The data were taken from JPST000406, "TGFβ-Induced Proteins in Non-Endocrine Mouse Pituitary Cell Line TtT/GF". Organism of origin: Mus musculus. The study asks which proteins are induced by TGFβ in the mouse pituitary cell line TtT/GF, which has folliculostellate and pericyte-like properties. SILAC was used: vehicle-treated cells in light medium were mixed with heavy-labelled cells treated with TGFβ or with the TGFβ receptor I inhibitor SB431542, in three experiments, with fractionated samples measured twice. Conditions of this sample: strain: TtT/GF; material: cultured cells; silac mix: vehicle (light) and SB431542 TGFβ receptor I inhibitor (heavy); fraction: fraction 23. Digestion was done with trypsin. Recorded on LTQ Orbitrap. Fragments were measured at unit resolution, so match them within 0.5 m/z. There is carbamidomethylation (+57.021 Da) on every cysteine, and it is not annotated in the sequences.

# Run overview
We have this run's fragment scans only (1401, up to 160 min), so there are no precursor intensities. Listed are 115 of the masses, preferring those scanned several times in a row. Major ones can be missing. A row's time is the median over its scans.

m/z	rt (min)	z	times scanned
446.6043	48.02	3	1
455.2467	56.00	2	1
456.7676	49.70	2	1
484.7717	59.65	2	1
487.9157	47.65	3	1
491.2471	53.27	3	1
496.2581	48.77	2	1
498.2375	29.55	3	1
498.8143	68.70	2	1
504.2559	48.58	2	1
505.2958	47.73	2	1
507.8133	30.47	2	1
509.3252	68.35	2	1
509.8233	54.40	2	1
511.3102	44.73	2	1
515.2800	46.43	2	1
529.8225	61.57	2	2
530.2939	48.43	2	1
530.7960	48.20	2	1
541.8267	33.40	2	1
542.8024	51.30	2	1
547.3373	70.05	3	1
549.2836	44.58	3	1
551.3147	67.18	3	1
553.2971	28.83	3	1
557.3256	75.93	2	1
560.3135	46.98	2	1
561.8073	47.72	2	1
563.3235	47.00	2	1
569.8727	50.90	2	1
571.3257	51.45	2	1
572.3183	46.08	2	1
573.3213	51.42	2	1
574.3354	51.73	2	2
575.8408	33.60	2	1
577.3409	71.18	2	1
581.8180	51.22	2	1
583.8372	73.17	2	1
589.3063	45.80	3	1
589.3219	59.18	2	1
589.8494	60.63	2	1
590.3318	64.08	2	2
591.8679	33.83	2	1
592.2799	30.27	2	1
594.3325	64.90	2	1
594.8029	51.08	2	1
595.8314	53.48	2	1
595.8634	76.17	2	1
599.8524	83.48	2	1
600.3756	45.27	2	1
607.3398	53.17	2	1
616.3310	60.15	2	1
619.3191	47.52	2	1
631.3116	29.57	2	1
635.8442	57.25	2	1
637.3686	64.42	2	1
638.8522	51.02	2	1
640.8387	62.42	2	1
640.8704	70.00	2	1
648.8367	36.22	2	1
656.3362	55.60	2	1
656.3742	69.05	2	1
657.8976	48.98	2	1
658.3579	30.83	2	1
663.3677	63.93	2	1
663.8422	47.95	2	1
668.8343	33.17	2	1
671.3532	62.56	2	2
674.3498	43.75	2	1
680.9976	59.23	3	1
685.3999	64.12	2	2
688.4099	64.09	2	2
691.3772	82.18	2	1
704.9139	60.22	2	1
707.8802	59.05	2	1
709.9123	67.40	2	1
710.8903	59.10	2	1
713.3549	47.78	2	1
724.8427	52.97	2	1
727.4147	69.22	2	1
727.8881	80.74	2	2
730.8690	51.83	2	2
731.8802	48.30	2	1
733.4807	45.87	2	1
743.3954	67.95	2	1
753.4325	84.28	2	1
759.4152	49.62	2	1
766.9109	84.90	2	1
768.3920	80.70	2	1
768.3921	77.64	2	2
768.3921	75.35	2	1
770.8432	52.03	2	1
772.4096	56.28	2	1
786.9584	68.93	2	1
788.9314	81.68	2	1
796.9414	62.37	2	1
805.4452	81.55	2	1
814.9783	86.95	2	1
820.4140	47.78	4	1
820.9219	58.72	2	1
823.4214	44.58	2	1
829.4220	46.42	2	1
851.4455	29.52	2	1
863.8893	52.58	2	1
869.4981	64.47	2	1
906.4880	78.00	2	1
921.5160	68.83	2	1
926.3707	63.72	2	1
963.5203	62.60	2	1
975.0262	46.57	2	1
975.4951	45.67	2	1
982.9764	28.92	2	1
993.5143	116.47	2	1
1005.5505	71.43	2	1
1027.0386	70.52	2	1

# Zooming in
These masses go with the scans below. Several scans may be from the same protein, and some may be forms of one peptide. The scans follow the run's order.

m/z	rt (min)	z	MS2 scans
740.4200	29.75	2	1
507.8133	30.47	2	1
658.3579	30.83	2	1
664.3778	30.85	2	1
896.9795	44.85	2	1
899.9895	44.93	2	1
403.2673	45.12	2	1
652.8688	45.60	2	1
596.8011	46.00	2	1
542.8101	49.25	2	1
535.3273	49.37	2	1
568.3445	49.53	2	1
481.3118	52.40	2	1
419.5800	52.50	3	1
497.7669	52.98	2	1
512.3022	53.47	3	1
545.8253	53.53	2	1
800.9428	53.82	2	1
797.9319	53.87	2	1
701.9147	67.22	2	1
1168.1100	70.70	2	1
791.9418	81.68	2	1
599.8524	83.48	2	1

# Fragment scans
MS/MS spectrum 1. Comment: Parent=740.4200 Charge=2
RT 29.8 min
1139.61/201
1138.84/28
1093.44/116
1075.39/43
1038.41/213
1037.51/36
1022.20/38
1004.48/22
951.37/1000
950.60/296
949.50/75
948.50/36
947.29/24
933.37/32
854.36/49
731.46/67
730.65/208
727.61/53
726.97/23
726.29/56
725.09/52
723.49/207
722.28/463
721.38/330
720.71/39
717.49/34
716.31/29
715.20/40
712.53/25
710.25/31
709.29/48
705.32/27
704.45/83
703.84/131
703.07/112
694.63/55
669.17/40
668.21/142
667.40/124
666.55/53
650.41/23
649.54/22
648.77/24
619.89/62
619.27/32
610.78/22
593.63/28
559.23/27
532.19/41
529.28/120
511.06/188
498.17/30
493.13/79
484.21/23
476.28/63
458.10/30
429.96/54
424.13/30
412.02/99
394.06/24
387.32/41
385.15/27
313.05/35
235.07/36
Ions assigned:
y3 387.32
b5-H2O 424.13
y4 458.10
b6-H2O or y10-H2O^2 511.06
b6 529.28
y5 559.23
y8 854.36
y9-H2O 933.37
y9 951.37
b11-H2O 1004.48
y10 1038.41
b12 1093.44
y11 1139.61
Call: AAVVTSPPPTTAPHK[+6.0201]
Confidence: very strong
From: Alpha-adducin (Add1, Q9QYC0)

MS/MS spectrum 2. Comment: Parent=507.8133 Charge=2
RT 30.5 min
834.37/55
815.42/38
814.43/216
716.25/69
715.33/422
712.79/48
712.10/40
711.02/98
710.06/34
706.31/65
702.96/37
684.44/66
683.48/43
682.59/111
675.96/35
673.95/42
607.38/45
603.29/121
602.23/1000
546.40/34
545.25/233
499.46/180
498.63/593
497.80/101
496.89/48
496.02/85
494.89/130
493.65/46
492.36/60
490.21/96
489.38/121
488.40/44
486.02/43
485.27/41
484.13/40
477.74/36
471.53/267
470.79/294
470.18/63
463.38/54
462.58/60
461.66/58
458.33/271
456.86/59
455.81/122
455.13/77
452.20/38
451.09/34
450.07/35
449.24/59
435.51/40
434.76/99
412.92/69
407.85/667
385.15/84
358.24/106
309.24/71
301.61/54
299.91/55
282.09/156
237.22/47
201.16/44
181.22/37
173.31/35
Ions assigned:
y1 181.22
b2 201.16
b3-H2O 282.09
y2 309.24
y6^2 358.24
y7^2 407.85
b5-H2O 452.20
y8^2 458.33
b5 470.18
precursor-H2O^2 498.63
y4 545.25
y4 M+1 546.40
y5 602.23
y5 M+1 603.29
b6 607.38
b7 706.31
y6 715.33
y6 M+1 716.25
y7 814.43
y7 M+1 815.42
b8 834.37
Call: VTVLGHVQR[+6.0201]
Confidence: very strong
From: ATP-dependent 6-phosphofructokinase, liver type (Pfkl, P12382) (or a close relative)

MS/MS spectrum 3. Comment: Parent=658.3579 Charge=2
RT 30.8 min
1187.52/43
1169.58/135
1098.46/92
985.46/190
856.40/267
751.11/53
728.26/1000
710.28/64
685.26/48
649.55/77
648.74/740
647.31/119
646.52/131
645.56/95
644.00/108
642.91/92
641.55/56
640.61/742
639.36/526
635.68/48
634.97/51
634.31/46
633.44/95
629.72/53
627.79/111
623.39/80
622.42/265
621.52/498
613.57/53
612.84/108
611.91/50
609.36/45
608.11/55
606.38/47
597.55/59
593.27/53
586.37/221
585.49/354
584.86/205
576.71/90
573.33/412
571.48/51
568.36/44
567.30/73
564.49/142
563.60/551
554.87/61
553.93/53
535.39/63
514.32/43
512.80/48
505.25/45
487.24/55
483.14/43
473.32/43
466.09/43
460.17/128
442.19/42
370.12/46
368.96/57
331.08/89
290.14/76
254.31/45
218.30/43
Ions assigned:
b3 331.08
b4-H2O 442.19
b4 460.17
y11^2 573.33
b12^2 585.49
y12^2 629.72
b6 685.26
y8-H2O 710.28
y8 728.26
y9 856.40
y10 985.46
b11 1098.46
b12 1169.58
Call: GLCEKPLASAAAK
Confidence: very strong
From: Transportin-3 (Tnpo3, Q6P2B1)

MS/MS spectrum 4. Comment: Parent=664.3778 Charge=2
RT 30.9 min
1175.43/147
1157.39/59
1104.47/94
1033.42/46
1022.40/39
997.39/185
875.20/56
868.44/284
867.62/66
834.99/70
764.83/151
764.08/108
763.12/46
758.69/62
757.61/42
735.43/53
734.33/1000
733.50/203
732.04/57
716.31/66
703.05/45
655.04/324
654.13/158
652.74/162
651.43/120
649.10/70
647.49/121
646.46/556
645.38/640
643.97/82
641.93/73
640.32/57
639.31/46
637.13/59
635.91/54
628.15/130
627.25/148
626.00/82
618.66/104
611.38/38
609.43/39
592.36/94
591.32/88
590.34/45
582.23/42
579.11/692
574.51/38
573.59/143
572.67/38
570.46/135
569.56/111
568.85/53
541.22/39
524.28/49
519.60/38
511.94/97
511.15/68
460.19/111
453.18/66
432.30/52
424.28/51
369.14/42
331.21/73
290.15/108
Against scan 3, this peptide measures about 12.04 Da heavier. The peaks in common include that scan's b4. Shifted by that mass, divided by the ion's charge: that scan's y9 to 868.44, y10 to 997.39, y11^2 to 579.11, y12^2 to 635.91.
Ions assigned:
y5 453.18
b4 460.19
y6 524.28
y11^2 579.11
y12^2 635.91
precursor-H2O^2 655.04
y8-H2O 716.31
y8 734.33
y8 M+1 735.43
y9 868.44
y10 997.39
b10 1033.42
b11 1104.47
b12 1175.43
Call: GLCEK[+6.0201]PLASAAAK[+6.0201]
Confidence: very strong
From: Transportin-3 (Tnpo3, Q6P2B1)

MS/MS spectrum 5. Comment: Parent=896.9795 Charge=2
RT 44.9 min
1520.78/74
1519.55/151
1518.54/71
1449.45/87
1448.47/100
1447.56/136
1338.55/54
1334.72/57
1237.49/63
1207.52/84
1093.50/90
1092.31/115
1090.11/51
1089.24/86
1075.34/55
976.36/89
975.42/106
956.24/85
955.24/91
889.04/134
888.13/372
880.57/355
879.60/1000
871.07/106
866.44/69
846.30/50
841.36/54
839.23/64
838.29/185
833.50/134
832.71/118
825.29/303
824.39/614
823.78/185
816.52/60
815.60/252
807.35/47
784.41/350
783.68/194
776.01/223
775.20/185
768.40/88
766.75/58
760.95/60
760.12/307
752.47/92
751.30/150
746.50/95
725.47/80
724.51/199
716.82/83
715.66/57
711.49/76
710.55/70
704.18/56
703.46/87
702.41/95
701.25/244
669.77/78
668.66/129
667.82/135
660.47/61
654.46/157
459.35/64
Ions assigned:
y4 459.35
b11^2 667.82
y6 701.25
y6 M+1 702.41
b6 704.18
b12^2 or y12-H2O^2 724.51
b13^2 760.12
y13^2 783.68
b14^2 824.39
y7 838.29
y7 M+1 839.23
precursor-H2O^2 888.13
b8 955.24
y8 975.42
b9-NH3 1075.34
y9 1089.24
y9 M+1 1090.11
b9 1092.31
b9 M+1 1093.50
b11 1334.72
b12 1447.56
b12 M+1 1448.47
b13 1518.54
Call: LITQTFNHHNQLAQK
Confidence: very strong
From: Nuclear migration protein nudC (Nudc, O35685)

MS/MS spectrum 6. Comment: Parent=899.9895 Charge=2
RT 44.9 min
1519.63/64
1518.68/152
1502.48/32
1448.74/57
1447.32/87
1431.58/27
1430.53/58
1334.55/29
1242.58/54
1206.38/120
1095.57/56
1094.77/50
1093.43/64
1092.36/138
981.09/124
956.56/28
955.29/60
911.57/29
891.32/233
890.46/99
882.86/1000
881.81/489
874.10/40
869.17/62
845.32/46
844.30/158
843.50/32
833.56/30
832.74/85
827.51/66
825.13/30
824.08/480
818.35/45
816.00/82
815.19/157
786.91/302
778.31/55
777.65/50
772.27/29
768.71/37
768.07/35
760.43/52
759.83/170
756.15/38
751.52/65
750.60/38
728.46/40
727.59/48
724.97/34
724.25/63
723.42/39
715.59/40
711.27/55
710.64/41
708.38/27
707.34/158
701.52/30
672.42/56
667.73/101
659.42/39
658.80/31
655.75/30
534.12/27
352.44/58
Against scan 5, the neutral mass is about 6.02 Da heavier. Shared peaks include that scan's b8, b9, b11, b11^2, b12, b13, b13^2 and b14^2. Moved by the same mass, divided by the ion's charge: scan 5's y6 to 707.34, y7 to 844.30, y8 to 981.09, y9 to 1095.57, y13^2 to 786.91.
Ions assigned:
b11^2 667.73
y11^2 672.42
y6 707.34
y6 M+1 708.38
b13^2 759.83
y13^2 786.91
b7 818.35
b14^2 824.08
y14^2 843.50
y7 844.30
y7 M+1 845.32
b8 955.29
y8 981.09
b9 1092.36
b9 M+1 1093.43
y9 1095.57
b10 1206.38
y10 1242.58
b11 1334.55
b12-NH3 1430.53
b12-NH3 M+1 1431.58
b12 1447.32
b13 1518.68
b13 M+1 1519.63
Call: LITQTFNHHNQLAQK[+6.0201]
Confidence: very strong
From: Nuclear migration protein nudC (Nudc, O35685)

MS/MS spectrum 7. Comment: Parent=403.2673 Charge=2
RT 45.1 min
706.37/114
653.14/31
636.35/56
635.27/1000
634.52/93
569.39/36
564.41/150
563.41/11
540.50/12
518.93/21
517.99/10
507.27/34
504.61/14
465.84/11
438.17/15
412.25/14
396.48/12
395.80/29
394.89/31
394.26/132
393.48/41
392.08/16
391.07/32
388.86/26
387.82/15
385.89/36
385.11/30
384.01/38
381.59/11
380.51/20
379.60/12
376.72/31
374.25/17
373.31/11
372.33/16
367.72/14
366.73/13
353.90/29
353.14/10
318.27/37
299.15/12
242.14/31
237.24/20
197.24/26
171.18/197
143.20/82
Ions assigned:
a2 143.20
b2 171.18
b3 242.14
y6^2 318.27
y7^2 353.90
y4 507.27
y5 564.41
y6 635.27
y7 706.37
Call: VAAGLQIK[+6.0201]
Confidence: very strong
From: Importin subunit beta-1 (Kpnb1, P70168)

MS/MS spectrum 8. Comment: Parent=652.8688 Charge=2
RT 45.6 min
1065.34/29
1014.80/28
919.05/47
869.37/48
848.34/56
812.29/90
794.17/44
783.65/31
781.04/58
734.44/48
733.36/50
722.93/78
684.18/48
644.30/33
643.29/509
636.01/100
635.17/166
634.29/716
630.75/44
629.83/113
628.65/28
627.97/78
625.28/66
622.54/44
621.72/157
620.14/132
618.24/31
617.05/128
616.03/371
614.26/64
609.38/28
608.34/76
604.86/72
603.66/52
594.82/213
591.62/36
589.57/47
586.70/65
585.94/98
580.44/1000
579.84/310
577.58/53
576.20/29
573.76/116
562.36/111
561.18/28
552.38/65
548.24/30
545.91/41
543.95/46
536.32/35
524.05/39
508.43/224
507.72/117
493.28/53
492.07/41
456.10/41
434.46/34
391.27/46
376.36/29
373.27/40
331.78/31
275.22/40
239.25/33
Ions assigned:
y5 493.28
y11^2 573.76
b8 812.29
b9 869.37
Call: GTVQGQLQGPVSK[+6.0201]
Confidence: weak
From: Acylphosphatase-1 (Acyp1, P56376), if the peptide is right

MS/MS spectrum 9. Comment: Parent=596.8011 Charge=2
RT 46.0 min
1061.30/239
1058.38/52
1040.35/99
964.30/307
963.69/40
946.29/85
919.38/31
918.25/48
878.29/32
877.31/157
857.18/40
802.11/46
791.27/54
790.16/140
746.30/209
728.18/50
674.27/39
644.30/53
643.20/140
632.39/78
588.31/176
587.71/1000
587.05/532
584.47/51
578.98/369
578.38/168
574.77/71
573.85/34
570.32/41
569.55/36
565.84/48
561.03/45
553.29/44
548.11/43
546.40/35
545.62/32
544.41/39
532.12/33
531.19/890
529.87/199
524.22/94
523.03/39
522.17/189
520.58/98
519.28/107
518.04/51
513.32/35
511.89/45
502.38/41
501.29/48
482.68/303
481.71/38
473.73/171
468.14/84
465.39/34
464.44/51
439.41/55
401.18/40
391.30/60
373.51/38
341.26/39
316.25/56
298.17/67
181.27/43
Ions assigned:
b3-H2O 298.17
y3 391.30
y8-H2O^2 473.73
y8^2 482.68
y4 519.28
b9^2 520.58
y9-H2O^2 522.17
y9^2 531.19
b5 561.03
precursor-H2O^2 587.71
y5 632.39
b6 674.27
y6 746.30
b7 802.11
y7 877.31
y7 M+1 878.29
y8-H2O 946.29
y8 964.30
b9 1040.35
y9 1061.30
Call: MPSMNIQTHK[+6.0201]
Confidence: very strong
From: AHNAK nucleoprotein (Ahnak, E9Q616)

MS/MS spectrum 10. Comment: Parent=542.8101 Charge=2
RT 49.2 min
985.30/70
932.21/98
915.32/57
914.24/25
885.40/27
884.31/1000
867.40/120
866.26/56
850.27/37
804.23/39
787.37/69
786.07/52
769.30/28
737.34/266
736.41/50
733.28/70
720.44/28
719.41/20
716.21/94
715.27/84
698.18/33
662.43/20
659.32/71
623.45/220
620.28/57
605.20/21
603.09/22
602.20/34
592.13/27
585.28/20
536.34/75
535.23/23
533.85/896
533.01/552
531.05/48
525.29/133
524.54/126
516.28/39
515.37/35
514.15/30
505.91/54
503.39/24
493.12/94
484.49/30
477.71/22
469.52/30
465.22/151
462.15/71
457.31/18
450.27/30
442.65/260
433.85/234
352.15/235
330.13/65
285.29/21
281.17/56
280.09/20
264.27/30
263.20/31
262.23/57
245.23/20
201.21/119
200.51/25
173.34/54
Ions assigned:
b2 201.21
y2 281.17
b3-H2O 330.13
y3 352.15
y8-H2O^2 433.85
y8^2 442.65
b4 462.15
y4 465.22
y9^2 493.12
precursor-H2O^2 533.85
y5 536.34
b6-H2O 602.20
y6-H2O 605.20
b6 620.28
y6 623.45
b7-H2O 715.27
b7-NH3 716.21
y7-H2O 719.41
b7 733.28
y7 737.34
b8-NH3 787.37
b8 804.23
y8-NH3 867.40
y8 884.31
y8 M+1 885.40
b9-NH3 915.32
b9 932.21
Call: VTFNSALAQK[+6.0201]
Confidence: very strong
From: Integral membrane protein 2B (Itm2b, O89051)

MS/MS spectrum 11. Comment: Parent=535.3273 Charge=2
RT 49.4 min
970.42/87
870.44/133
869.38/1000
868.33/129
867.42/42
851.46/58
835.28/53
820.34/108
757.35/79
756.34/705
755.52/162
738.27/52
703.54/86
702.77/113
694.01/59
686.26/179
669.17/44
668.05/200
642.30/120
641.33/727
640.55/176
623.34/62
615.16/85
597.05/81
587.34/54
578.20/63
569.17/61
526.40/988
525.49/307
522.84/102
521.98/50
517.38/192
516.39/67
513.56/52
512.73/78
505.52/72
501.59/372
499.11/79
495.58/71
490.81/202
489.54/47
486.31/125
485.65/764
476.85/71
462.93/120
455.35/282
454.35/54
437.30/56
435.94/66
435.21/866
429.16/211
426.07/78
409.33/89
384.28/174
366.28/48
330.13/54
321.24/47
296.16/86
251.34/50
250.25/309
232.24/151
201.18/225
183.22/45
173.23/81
Ions assigned:
b2 201.18
y2 250.25
b3-H2O 296.16
y5^2 321.24
y3-H2O 366.28
y3 384.28
b4 429.16
y7^2 435.21
y4-H2O 437.30
y4 455.35
y8^2 485.65
precursor-H2O^2 526.40
a5 587.34
b5 615.16
y5-H2O 623.34
y5 641.33
y5 M+1 642.30
b6 686.26
y6-H2O 738.27
y6 756.34
y6 M+1 757.35
b7 820.34
y7-H2O 851.46
y7 869.38
y7 M+1 870.44
y8 970.42
Call: VTLDWAK[+6.0201]PK[+6.0201]
Confidence: very strong
From: Nucleolin (Ncl, P09405)

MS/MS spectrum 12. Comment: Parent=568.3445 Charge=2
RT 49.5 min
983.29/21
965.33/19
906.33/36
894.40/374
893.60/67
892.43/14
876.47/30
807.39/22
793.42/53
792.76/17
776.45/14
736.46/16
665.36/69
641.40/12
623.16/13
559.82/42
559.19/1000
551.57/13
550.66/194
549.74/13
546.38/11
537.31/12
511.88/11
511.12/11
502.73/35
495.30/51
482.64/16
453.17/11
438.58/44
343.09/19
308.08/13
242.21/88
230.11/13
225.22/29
Ions assigned:
precursor-H2O^2 559.19
b7 665.36
b8 793.42
y8 807.39
Call: KAEAPPAKVPK
Confidence: strong
From: Titin (Ttn, A2ASS6)

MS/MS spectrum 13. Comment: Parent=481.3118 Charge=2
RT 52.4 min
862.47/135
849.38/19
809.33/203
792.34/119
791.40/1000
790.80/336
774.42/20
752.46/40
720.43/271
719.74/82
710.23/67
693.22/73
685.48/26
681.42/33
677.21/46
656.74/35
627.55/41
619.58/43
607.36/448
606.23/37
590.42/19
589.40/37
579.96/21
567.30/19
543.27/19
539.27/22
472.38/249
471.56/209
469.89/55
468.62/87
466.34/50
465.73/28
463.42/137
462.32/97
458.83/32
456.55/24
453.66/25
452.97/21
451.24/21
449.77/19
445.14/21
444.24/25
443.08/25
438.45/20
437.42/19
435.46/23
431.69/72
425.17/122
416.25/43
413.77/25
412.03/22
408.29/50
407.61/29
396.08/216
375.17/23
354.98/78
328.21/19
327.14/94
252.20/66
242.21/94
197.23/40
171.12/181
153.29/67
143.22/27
Ions assigned:
a2 143.22
b2 171.12
b3 242.21
y2 252.20
a4 327.14
y7^2 396.08
y4-NH3 462.32
b5-NH3 466.34
precursor-H2O^2 472.38
y5 607.36
y6 720.43
y7-NH3 774.42
y7 791.40
y7 M+1 792.34
b8 809.33
y8 862.47
Call: VAALQNLVK[+6.0201]
Confidence: very strong
From: Importin subunit beta-1 (Kpnb1, P70168)

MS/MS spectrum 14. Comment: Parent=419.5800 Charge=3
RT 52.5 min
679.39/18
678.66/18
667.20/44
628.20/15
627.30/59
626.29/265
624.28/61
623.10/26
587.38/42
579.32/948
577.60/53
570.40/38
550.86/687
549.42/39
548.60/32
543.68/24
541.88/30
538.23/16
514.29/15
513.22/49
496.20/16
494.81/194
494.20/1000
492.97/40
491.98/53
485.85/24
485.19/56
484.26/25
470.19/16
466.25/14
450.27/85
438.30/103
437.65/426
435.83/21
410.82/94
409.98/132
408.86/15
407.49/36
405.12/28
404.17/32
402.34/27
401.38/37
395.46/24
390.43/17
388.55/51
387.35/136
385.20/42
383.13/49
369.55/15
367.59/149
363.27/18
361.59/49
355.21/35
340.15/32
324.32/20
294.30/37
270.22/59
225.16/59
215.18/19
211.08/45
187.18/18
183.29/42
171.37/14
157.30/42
Ions assigned:
b3 270.22
y5^2 294.30
y9^3 367.59
b4 383.13
y6^2 387.35
y7^2 437.65
y4 450.27
b5 484.26
y8^2 494.20
y9^2 550.86
y10^2 579.32
y5 587.38
Call: VGIITWHPTAR[+6.0201]
Confidence: very strong
From: Coronin-1B (Coro1b, Q9WUM3)

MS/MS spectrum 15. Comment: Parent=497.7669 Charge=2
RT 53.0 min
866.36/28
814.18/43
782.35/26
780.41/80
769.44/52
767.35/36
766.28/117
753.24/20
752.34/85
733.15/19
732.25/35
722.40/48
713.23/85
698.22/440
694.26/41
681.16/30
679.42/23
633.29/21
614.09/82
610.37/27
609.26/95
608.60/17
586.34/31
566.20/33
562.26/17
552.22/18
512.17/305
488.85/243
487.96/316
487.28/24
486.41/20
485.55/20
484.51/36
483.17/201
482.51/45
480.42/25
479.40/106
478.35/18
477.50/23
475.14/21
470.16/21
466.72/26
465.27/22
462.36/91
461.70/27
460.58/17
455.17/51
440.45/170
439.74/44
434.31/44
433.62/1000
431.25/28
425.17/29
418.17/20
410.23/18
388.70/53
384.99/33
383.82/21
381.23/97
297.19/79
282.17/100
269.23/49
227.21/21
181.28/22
Ions assigned:
y1 181.28
y2 282.17
b4 297.19
y3 381.23
y7^2 433.62
y8^2 462.36
b5-H2O 465.27
b5 483.17
y4 512.17
b6 614.09
y5 698.22
b7 713.23
y6-NH3 752.34
y6-NH3 M+1 753.24
y6 769.44
y7 866.36
Call: AGPAWMVTR[+6.0201]
Confidence: very strong
From: Microtubule-associated protein 6 (Map6, Q7TSJ2)

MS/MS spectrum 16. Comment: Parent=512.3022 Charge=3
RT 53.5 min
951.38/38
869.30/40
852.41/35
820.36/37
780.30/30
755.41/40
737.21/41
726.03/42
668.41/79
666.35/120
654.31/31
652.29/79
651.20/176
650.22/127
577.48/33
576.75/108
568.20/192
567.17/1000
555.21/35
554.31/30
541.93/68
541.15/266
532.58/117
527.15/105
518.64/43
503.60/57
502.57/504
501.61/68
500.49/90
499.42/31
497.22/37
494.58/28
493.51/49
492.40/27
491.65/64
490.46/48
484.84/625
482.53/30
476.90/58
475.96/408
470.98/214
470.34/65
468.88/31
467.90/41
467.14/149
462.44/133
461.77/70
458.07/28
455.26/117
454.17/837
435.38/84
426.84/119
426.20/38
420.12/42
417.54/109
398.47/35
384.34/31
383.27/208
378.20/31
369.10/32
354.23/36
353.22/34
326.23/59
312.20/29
Ions assigned:
y2 312.20
b6^2 378.20
y3 383.27
y3 M+1 384.34
b3 426.20
b7^2 435.38
y4 454.17
y4 M+1 455.26
b8-H2O^2 475.96
b8^2 484.84
b9^2 541.15
y5 567.17
y5 M+1 568.20
b10^2 576.75
y6 666.35
b5 668.41
b6 755.41
y7 780.30
Call: K[+6.0201]R[+6.0201]EELSNVLAAMR[+6.0201]
Confidence: very strong
From: Large ribosomal subunit protein eL36 (Rpl36, P47964)

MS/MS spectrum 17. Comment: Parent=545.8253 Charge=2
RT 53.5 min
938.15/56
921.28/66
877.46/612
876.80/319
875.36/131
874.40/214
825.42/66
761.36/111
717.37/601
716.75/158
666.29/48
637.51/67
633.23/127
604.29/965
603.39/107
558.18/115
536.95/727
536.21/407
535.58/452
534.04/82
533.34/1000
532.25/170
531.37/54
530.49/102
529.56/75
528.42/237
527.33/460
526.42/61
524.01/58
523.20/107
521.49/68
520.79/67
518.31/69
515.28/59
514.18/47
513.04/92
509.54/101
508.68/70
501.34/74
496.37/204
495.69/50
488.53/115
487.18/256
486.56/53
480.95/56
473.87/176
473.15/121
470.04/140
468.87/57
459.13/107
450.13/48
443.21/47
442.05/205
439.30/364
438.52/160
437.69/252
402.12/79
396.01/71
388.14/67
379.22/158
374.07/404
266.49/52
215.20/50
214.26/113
Ions assigned:
b3 374.07
y3 379.22
y8^2 439.30
a4 459.13
b4-NH3 470.04
b4 487.18
y9^2 496.37
y5-H2O 515.28
y5 533.34
precursor-H2O^2 536.95
b5 558.18
y6 604.29
y7 717.37
b8 825.42
y8 877.46
Call: VNCLAPGLIK[+6.0201]
Confidence: very strong
From: Dehydrogenase/reductase SDR family member 4 (Dhrs4, Q99LB2)

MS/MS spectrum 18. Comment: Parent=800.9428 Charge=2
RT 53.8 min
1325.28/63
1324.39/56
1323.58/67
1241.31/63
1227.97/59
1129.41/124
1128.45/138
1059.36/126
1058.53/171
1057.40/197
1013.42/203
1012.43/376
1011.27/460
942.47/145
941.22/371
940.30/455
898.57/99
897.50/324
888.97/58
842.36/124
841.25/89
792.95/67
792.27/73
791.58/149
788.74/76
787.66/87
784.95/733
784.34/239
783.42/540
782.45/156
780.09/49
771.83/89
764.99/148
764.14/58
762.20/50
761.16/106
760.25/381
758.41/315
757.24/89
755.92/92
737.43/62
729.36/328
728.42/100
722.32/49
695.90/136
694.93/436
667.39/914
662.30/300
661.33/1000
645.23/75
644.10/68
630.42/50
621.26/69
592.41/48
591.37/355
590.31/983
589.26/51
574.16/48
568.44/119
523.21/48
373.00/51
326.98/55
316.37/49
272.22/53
Ions assigned:
y5 590.31
y5 M+1 591.37
y11^2 621.26
y6-NH3 644.10
y6 661.33
y6 M+1 662.30
y12^2 694.93
y7 760.25
y7 M+1 761.16
precursor-H2O^2 791.58
b7 841.25
y8 897.50
y8 M+1 898.57
b8 940.30
b9 1011.27
b9 M+1 1012.43
y9 1057.40
y10 1128.45
y10 M+1 1129.41
b12 1323.58
b12 M+1 1324.39
Call: LVFLACHVAPTNPR[+6.0201]
Confidence: very strong
From: DNA replication licensing factor MCM6 (Mcm6, P97311)

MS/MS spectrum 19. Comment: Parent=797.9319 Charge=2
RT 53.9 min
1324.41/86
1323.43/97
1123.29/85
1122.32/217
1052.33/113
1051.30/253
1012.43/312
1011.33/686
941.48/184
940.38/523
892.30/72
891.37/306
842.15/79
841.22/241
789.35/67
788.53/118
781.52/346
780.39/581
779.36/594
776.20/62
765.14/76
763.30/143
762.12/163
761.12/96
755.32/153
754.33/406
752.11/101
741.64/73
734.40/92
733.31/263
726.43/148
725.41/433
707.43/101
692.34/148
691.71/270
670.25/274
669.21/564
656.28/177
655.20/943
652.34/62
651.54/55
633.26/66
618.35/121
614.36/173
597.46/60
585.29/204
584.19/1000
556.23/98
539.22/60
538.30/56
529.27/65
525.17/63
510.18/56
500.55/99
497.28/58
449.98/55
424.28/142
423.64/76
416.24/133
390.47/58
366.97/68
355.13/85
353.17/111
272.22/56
Relative to scan 18, this peptide measures about 6.02 Da lighter. Recurring here: scan 18's b7, b8, b9 and b12. Shifted by that mass: that scan's y5 to 584.19, y6 to 655.20, y7 to 754.33, y8 to 891.37, y9 to 1051.30.
Ions assigned:
y2 272.22
y5 584.19
y5 M+1 585.29
y11^2 618.35
y6 655.20
y6 M+1 656.28
y12^2 691.71
y7 754.33
y7 M+1 755.32
b7 841.22
b7 M+1 842.15
y8 891.37
y8 M+1 892.30
b8 940.38
b8 M+1 941.48
b9 1011.33
b9 M+1 1012.43
y9 1051.30
y9 M+1 1052.33
y10 1122.32
y10 M+1 1123.29
b12 1323.43
b12 M+1 1324.41
Call: LVFLACHVAPTNPR
Confidence: very strong
From: DNA replication licensing factor MCM6 (Mcm6, P97311)

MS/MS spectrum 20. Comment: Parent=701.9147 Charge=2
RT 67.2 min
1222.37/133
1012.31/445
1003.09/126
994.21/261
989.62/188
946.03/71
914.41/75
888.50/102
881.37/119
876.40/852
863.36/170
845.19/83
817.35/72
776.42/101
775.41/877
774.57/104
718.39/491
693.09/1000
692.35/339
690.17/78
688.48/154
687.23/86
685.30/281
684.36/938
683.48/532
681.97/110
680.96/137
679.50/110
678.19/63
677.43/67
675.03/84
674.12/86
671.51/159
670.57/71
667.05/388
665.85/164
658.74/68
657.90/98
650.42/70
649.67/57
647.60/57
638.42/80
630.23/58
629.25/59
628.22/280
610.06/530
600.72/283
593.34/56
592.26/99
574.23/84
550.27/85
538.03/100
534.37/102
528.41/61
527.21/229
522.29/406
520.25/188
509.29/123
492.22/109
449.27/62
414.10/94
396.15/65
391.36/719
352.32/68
Ions assigned:
y3 391.36
b4-H2O 396.15
b4 414.10
b5-H2O 509.29
y4 522.29
b5 527.21
y11^2 610.06
b6 628.22
b6 M+1 629.25
precursor-H2O^2 693.09
y6 718.39
y7 775.41
y7 M+1 776.42
b9-H2O 863.36
y8 876.40
b9 881.37
y9 989.62
b10 1012.31
Call: LATQLTGPVMPIR[+6.0201]
Confidence: very strong
From: Large ribosomal subunit protein eL13 (Rpl13, P47963)

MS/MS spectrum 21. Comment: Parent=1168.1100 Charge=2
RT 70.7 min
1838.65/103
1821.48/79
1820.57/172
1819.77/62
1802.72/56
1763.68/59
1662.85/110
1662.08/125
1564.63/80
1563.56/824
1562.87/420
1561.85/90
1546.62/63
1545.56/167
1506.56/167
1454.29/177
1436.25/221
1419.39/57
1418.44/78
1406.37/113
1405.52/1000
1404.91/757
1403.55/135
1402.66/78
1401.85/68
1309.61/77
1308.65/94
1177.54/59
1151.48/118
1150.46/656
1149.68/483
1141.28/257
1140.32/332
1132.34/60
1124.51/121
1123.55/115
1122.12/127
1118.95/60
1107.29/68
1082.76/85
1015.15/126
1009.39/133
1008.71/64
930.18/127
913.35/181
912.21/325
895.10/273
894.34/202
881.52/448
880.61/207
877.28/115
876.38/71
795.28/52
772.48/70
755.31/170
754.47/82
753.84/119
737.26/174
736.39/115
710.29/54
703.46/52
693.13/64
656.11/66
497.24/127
Ions assigned:
y5 497.24
b6-NH3 656.11
y14^2 703.46
y15^2 753.84
b7-NH3 755.31
y9 881.52
b9-H2O 912.21
b9 930.18
y10 1009.39
b11-H2O 1140.32
b11-H2O M+1 1141.28
y12 1177.54
y13 1308.65
y13 M+1 1309.61
y14 1405.52
y14 M+1 1406.37
b14 1454.29
y15 1506.56
y16-H2O 1545.56
y16 1563.56
y16 M+1 1564.63
y18 1763.68
y19-H2O 1802.72
y19 or b18-H2O 1820.57
b18 1838.65
Call: WTNLGTVGTPMPAQPSTVSSGLK[+6.0201]
Confidence: very strong
From: Amyloid beta A4 precursor protein-binding family B member 1-interacting protein (Apbb1ip, Q8R5A3)

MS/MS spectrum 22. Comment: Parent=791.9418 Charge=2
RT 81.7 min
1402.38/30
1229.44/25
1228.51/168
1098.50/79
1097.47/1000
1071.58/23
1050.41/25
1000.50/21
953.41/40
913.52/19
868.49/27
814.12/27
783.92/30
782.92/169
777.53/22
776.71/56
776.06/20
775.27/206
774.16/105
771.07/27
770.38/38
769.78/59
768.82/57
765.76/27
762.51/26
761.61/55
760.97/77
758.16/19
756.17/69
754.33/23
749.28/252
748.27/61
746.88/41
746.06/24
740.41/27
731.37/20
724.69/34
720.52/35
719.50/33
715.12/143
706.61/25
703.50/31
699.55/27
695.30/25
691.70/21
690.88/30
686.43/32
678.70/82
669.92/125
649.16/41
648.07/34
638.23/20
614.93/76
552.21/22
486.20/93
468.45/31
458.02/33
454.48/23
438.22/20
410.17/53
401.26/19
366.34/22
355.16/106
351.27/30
Ions assigned:
y3 351.27
b3 355.16
y4 438.22
b4 486.20
y12-H2O^2 669.92
y12^2 678.70
y6 715.12
precursor-H2O^2 782.92
b8 868.49
y9 1000.50
y10 1097.47
y10 M+1 1098.50
y11 1228.51
y11 M+1 1229.44
Call: LLQMPSVVNYSGLR[+6.0201]
Confidence: very strong
From: Inverted formin-2 (Inf2, Q0GNC1)

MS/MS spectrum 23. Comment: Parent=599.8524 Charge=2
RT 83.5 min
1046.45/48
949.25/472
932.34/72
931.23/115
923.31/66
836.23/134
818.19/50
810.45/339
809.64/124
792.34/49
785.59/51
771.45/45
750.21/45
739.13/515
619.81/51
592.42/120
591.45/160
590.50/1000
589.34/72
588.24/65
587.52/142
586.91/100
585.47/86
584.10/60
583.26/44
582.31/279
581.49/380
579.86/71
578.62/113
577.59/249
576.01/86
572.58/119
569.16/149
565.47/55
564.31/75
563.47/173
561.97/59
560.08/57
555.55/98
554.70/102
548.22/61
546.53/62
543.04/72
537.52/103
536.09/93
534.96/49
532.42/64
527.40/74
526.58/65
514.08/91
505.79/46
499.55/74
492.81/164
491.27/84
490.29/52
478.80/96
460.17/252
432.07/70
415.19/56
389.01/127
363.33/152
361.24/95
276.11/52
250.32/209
Ions assigned:
y2 250.32
b3 276.11
a4 or y6-H2O^2 361.24
y3 363.33
b4 389.01
b5 460.17
y4 491.27
b6-H2O 589.34
precursor-H2O^2 590.50
y6 739.13
y7-H2O 792.34
y7 810.45
b8-H2O 818.19
b8 836.23
b9 949.25
b10 1046.45
Call: AGFLAFTQLPK[+6.0201]
Confidence: very strong
From: DnaJ heat shock protein family (Hsp40) member C13 (Dnajc13, D4AFX7)

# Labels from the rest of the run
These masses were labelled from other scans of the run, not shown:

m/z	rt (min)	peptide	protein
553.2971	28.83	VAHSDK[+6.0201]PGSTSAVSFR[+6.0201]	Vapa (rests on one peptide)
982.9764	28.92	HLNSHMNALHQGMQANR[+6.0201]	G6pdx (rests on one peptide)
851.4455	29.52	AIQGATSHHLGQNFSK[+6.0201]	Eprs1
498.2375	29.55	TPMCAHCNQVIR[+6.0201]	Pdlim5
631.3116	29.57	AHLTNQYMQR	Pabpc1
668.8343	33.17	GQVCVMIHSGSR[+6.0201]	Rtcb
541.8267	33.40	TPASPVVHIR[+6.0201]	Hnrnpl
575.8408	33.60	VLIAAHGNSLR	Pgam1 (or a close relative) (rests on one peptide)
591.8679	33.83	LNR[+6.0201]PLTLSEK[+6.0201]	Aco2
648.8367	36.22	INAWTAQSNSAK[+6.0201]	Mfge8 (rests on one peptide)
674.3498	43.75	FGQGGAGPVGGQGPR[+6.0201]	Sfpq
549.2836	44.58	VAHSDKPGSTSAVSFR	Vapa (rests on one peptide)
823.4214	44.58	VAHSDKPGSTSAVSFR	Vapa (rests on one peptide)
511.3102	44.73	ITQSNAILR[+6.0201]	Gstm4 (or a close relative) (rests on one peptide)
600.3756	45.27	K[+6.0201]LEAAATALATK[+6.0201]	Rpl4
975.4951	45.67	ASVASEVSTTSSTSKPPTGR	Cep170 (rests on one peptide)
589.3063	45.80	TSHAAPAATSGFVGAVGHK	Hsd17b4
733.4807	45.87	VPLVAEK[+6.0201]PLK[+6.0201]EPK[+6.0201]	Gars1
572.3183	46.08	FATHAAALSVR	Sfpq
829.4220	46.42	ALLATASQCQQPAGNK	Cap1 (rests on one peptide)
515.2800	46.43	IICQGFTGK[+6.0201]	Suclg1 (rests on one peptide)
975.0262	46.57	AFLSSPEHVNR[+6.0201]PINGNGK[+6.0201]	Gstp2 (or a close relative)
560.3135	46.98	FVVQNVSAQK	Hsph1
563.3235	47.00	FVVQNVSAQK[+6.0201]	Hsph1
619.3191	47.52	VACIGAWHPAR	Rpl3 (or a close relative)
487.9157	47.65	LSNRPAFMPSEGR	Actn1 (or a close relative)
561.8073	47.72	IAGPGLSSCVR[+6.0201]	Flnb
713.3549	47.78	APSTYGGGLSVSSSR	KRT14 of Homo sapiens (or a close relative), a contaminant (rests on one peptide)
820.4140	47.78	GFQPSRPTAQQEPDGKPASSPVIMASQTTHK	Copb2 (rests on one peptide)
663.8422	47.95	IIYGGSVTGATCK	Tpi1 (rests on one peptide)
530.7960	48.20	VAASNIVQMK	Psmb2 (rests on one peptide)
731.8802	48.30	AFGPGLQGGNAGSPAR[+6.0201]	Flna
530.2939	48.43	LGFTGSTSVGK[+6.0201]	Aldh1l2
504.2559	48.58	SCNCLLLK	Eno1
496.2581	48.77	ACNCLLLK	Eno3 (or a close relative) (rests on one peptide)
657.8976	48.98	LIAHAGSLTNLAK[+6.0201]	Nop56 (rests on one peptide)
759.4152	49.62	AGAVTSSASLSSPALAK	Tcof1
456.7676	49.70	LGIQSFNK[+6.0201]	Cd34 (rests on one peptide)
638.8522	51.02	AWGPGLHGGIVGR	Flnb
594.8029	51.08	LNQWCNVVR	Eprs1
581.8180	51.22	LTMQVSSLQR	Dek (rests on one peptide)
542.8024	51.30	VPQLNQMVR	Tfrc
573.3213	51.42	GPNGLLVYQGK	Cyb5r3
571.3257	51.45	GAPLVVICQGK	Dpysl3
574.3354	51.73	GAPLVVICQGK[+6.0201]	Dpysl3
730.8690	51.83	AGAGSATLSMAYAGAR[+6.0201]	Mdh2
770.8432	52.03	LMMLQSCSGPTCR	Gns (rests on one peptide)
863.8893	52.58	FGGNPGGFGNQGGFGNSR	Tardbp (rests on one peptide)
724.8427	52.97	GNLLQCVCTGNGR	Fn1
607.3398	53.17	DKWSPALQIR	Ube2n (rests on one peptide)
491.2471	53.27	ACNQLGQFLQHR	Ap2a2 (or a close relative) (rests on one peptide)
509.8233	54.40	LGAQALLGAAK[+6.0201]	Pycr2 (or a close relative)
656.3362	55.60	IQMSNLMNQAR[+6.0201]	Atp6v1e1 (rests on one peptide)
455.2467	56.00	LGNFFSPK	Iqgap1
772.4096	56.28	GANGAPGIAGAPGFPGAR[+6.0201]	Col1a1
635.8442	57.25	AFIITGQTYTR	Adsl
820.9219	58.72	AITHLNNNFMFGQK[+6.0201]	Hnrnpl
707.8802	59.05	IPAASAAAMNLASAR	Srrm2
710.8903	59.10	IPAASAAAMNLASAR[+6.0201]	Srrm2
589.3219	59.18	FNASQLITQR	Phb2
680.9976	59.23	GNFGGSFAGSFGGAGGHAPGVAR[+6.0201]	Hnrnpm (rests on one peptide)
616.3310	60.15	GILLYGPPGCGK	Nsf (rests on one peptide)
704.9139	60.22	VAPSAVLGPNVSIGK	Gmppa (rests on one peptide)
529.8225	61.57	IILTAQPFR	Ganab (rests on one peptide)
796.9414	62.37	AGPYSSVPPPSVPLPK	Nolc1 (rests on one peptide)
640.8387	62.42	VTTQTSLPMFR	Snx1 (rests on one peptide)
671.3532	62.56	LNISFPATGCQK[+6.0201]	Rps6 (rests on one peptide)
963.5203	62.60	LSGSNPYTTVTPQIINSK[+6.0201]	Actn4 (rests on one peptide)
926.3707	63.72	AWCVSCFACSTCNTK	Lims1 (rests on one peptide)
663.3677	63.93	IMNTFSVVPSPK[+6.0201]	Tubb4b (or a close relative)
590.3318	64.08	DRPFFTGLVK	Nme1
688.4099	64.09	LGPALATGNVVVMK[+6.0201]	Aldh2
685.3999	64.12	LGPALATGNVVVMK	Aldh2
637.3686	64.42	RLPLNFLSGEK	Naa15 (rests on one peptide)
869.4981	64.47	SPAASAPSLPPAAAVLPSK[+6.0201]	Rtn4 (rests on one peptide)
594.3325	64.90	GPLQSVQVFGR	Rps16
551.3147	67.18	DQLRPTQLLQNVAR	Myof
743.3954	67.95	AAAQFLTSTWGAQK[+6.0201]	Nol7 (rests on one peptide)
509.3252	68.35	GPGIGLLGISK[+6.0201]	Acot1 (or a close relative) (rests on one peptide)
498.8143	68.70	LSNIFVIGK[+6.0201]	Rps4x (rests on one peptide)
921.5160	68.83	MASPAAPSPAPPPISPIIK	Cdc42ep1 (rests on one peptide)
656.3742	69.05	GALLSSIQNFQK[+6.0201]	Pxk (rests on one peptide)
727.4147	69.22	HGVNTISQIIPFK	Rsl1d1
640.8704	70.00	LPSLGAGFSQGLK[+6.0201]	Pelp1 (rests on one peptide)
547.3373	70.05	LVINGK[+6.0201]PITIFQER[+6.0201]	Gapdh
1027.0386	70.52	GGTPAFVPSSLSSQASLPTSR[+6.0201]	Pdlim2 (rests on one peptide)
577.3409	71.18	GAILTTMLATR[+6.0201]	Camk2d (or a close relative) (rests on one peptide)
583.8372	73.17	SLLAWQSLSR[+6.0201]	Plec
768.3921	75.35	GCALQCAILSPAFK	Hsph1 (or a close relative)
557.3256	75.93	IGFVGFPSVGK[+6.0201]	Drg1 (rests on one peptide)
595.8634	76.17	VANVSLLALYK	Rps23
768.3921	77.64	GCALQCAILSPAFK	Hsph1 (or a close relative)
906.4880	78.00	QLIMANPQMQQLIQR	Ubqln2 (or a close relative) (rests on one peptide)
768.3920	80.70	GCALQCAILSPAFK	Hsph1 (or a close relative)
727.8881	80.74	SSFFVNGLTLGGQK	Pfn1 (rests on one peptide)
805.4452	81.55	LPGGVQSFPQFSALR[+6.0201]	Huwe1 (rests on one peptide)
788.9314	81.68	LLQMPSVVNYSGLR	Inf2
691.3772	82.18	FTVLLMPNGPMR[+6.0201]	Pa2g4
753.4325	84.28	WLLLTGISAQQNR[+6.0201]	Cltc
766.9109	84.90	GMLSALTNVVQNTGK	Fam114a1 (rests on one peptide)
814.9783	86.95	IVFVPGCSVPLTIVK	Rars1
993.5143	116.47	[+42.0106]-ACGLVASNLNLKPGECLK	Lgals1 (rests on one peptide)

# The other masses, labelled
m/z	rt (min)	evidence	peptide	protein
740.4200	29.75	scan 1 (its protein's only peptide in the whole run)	AAVVTSPPPTTAPHK[+6.0201]	Add1 (rests on one peptide)
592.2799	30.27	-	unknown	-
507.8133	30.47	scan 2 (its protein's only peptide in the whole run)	VTVLGHVQR[+6.0201]	Pfkl (or a close relative) (rests on one peptide)
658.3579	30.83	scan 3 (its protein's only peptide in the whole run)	GLCEKPLASAAAK	Tnpo3 (rests on one peptide)
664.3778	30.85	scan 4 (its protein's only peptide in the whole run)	GLCEK[+6.0201]PLASAAAK[+6.0201]	Tnpo3 (rests on one peptide)
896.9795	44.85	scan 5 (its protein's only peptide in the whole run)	LITQTFNHHNQLAQK	Nudc (rests on one peptide)
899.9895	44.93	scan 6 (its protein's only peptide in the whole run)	LITQTFNHHNQLAQK[+6.0201]	Nudc (rests on one peptide)
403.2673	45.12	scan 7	VAAGLQIK[+6.0201]	Kpnb1
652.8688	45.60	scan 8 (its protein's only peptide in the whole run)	GTVQGQLQGPVSK[+6.0201] (uncertain)	Acyp1, if the peptide is right (rests on one peptide)
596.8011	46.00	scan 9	MPSMNIQTHK[+6.0201]	Ahnak
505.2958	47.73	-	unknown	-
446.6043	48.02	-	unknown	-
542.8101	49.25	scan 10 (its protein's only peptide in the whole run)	VTFNSALAQK[+6.0201]	Itm2b (rests on one peptide)
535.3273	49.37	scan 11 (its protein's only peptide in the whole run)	VTLDWAK[+6.0201]PK[+6.0201]	Ncl (rests on one peptide)
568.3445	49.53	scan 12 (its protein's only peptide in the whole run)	KAEAPPAKVPK	Ttn (rests on one peptide)
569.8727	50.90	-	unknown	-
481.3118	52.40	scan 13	VAALQNLVK[+6.0201]	Kpnb1
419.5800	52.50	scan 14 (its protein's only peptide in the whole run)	VGIITWHPTAR[+6.0201]	Coro1b (rests on one peptide)
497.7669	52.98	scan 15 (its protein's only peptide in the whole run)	AGPAWMVTR[+6.0201]	Map6 (rests on one peptide)
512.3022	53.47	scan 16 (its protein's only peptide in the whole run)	K[+6.0201]R[+6.0201]EELSNVLAAMR[+6.0201]	Rpl36 (rests on one peptide)
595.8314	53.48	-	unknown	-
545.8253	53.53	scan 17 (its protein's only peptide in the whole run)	VNCLAPGLIK[+6.0201]	Dhrs4 (rests on one peptide)
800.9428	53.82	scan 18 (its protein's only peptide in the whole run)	LVFLACHVAPTNPR[+6.0201]	Mcm6 (rests on one peptide)
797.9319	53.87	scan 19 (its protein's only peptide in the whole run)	LVFLACHVAPTNPR	Mcm6 (rests on one peptide)
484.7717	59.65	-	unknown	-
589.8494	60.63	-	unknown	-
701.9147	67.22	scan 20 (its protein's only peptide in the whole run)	LATQLTGPVMPIR[+6.0201]	Rpl13 (rests on one peptide)
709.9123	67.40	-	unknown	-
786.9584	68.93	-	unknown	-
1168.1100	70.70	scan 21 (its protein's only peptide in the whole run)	WTNLGTVGTPMPAQPSTVSSGLK[+6.0201]	Apbb1ip (rests on one peptide)
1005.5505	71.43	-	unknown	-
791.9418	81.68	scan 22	LLQMPSVVNYSGLR[+6.0201]	Inf2
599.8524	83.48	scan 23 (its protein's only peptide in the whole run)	AGFLAFTQLPK[+6.0201]	Dnajc13 (rests on one peptide)

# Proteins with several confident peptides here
- Scans 7 and 13: 2 peptides of Importin subunit beta-1 (Kpnb1, P70168). These scans cover residues 55-62 and 235-243 of its 876 residues.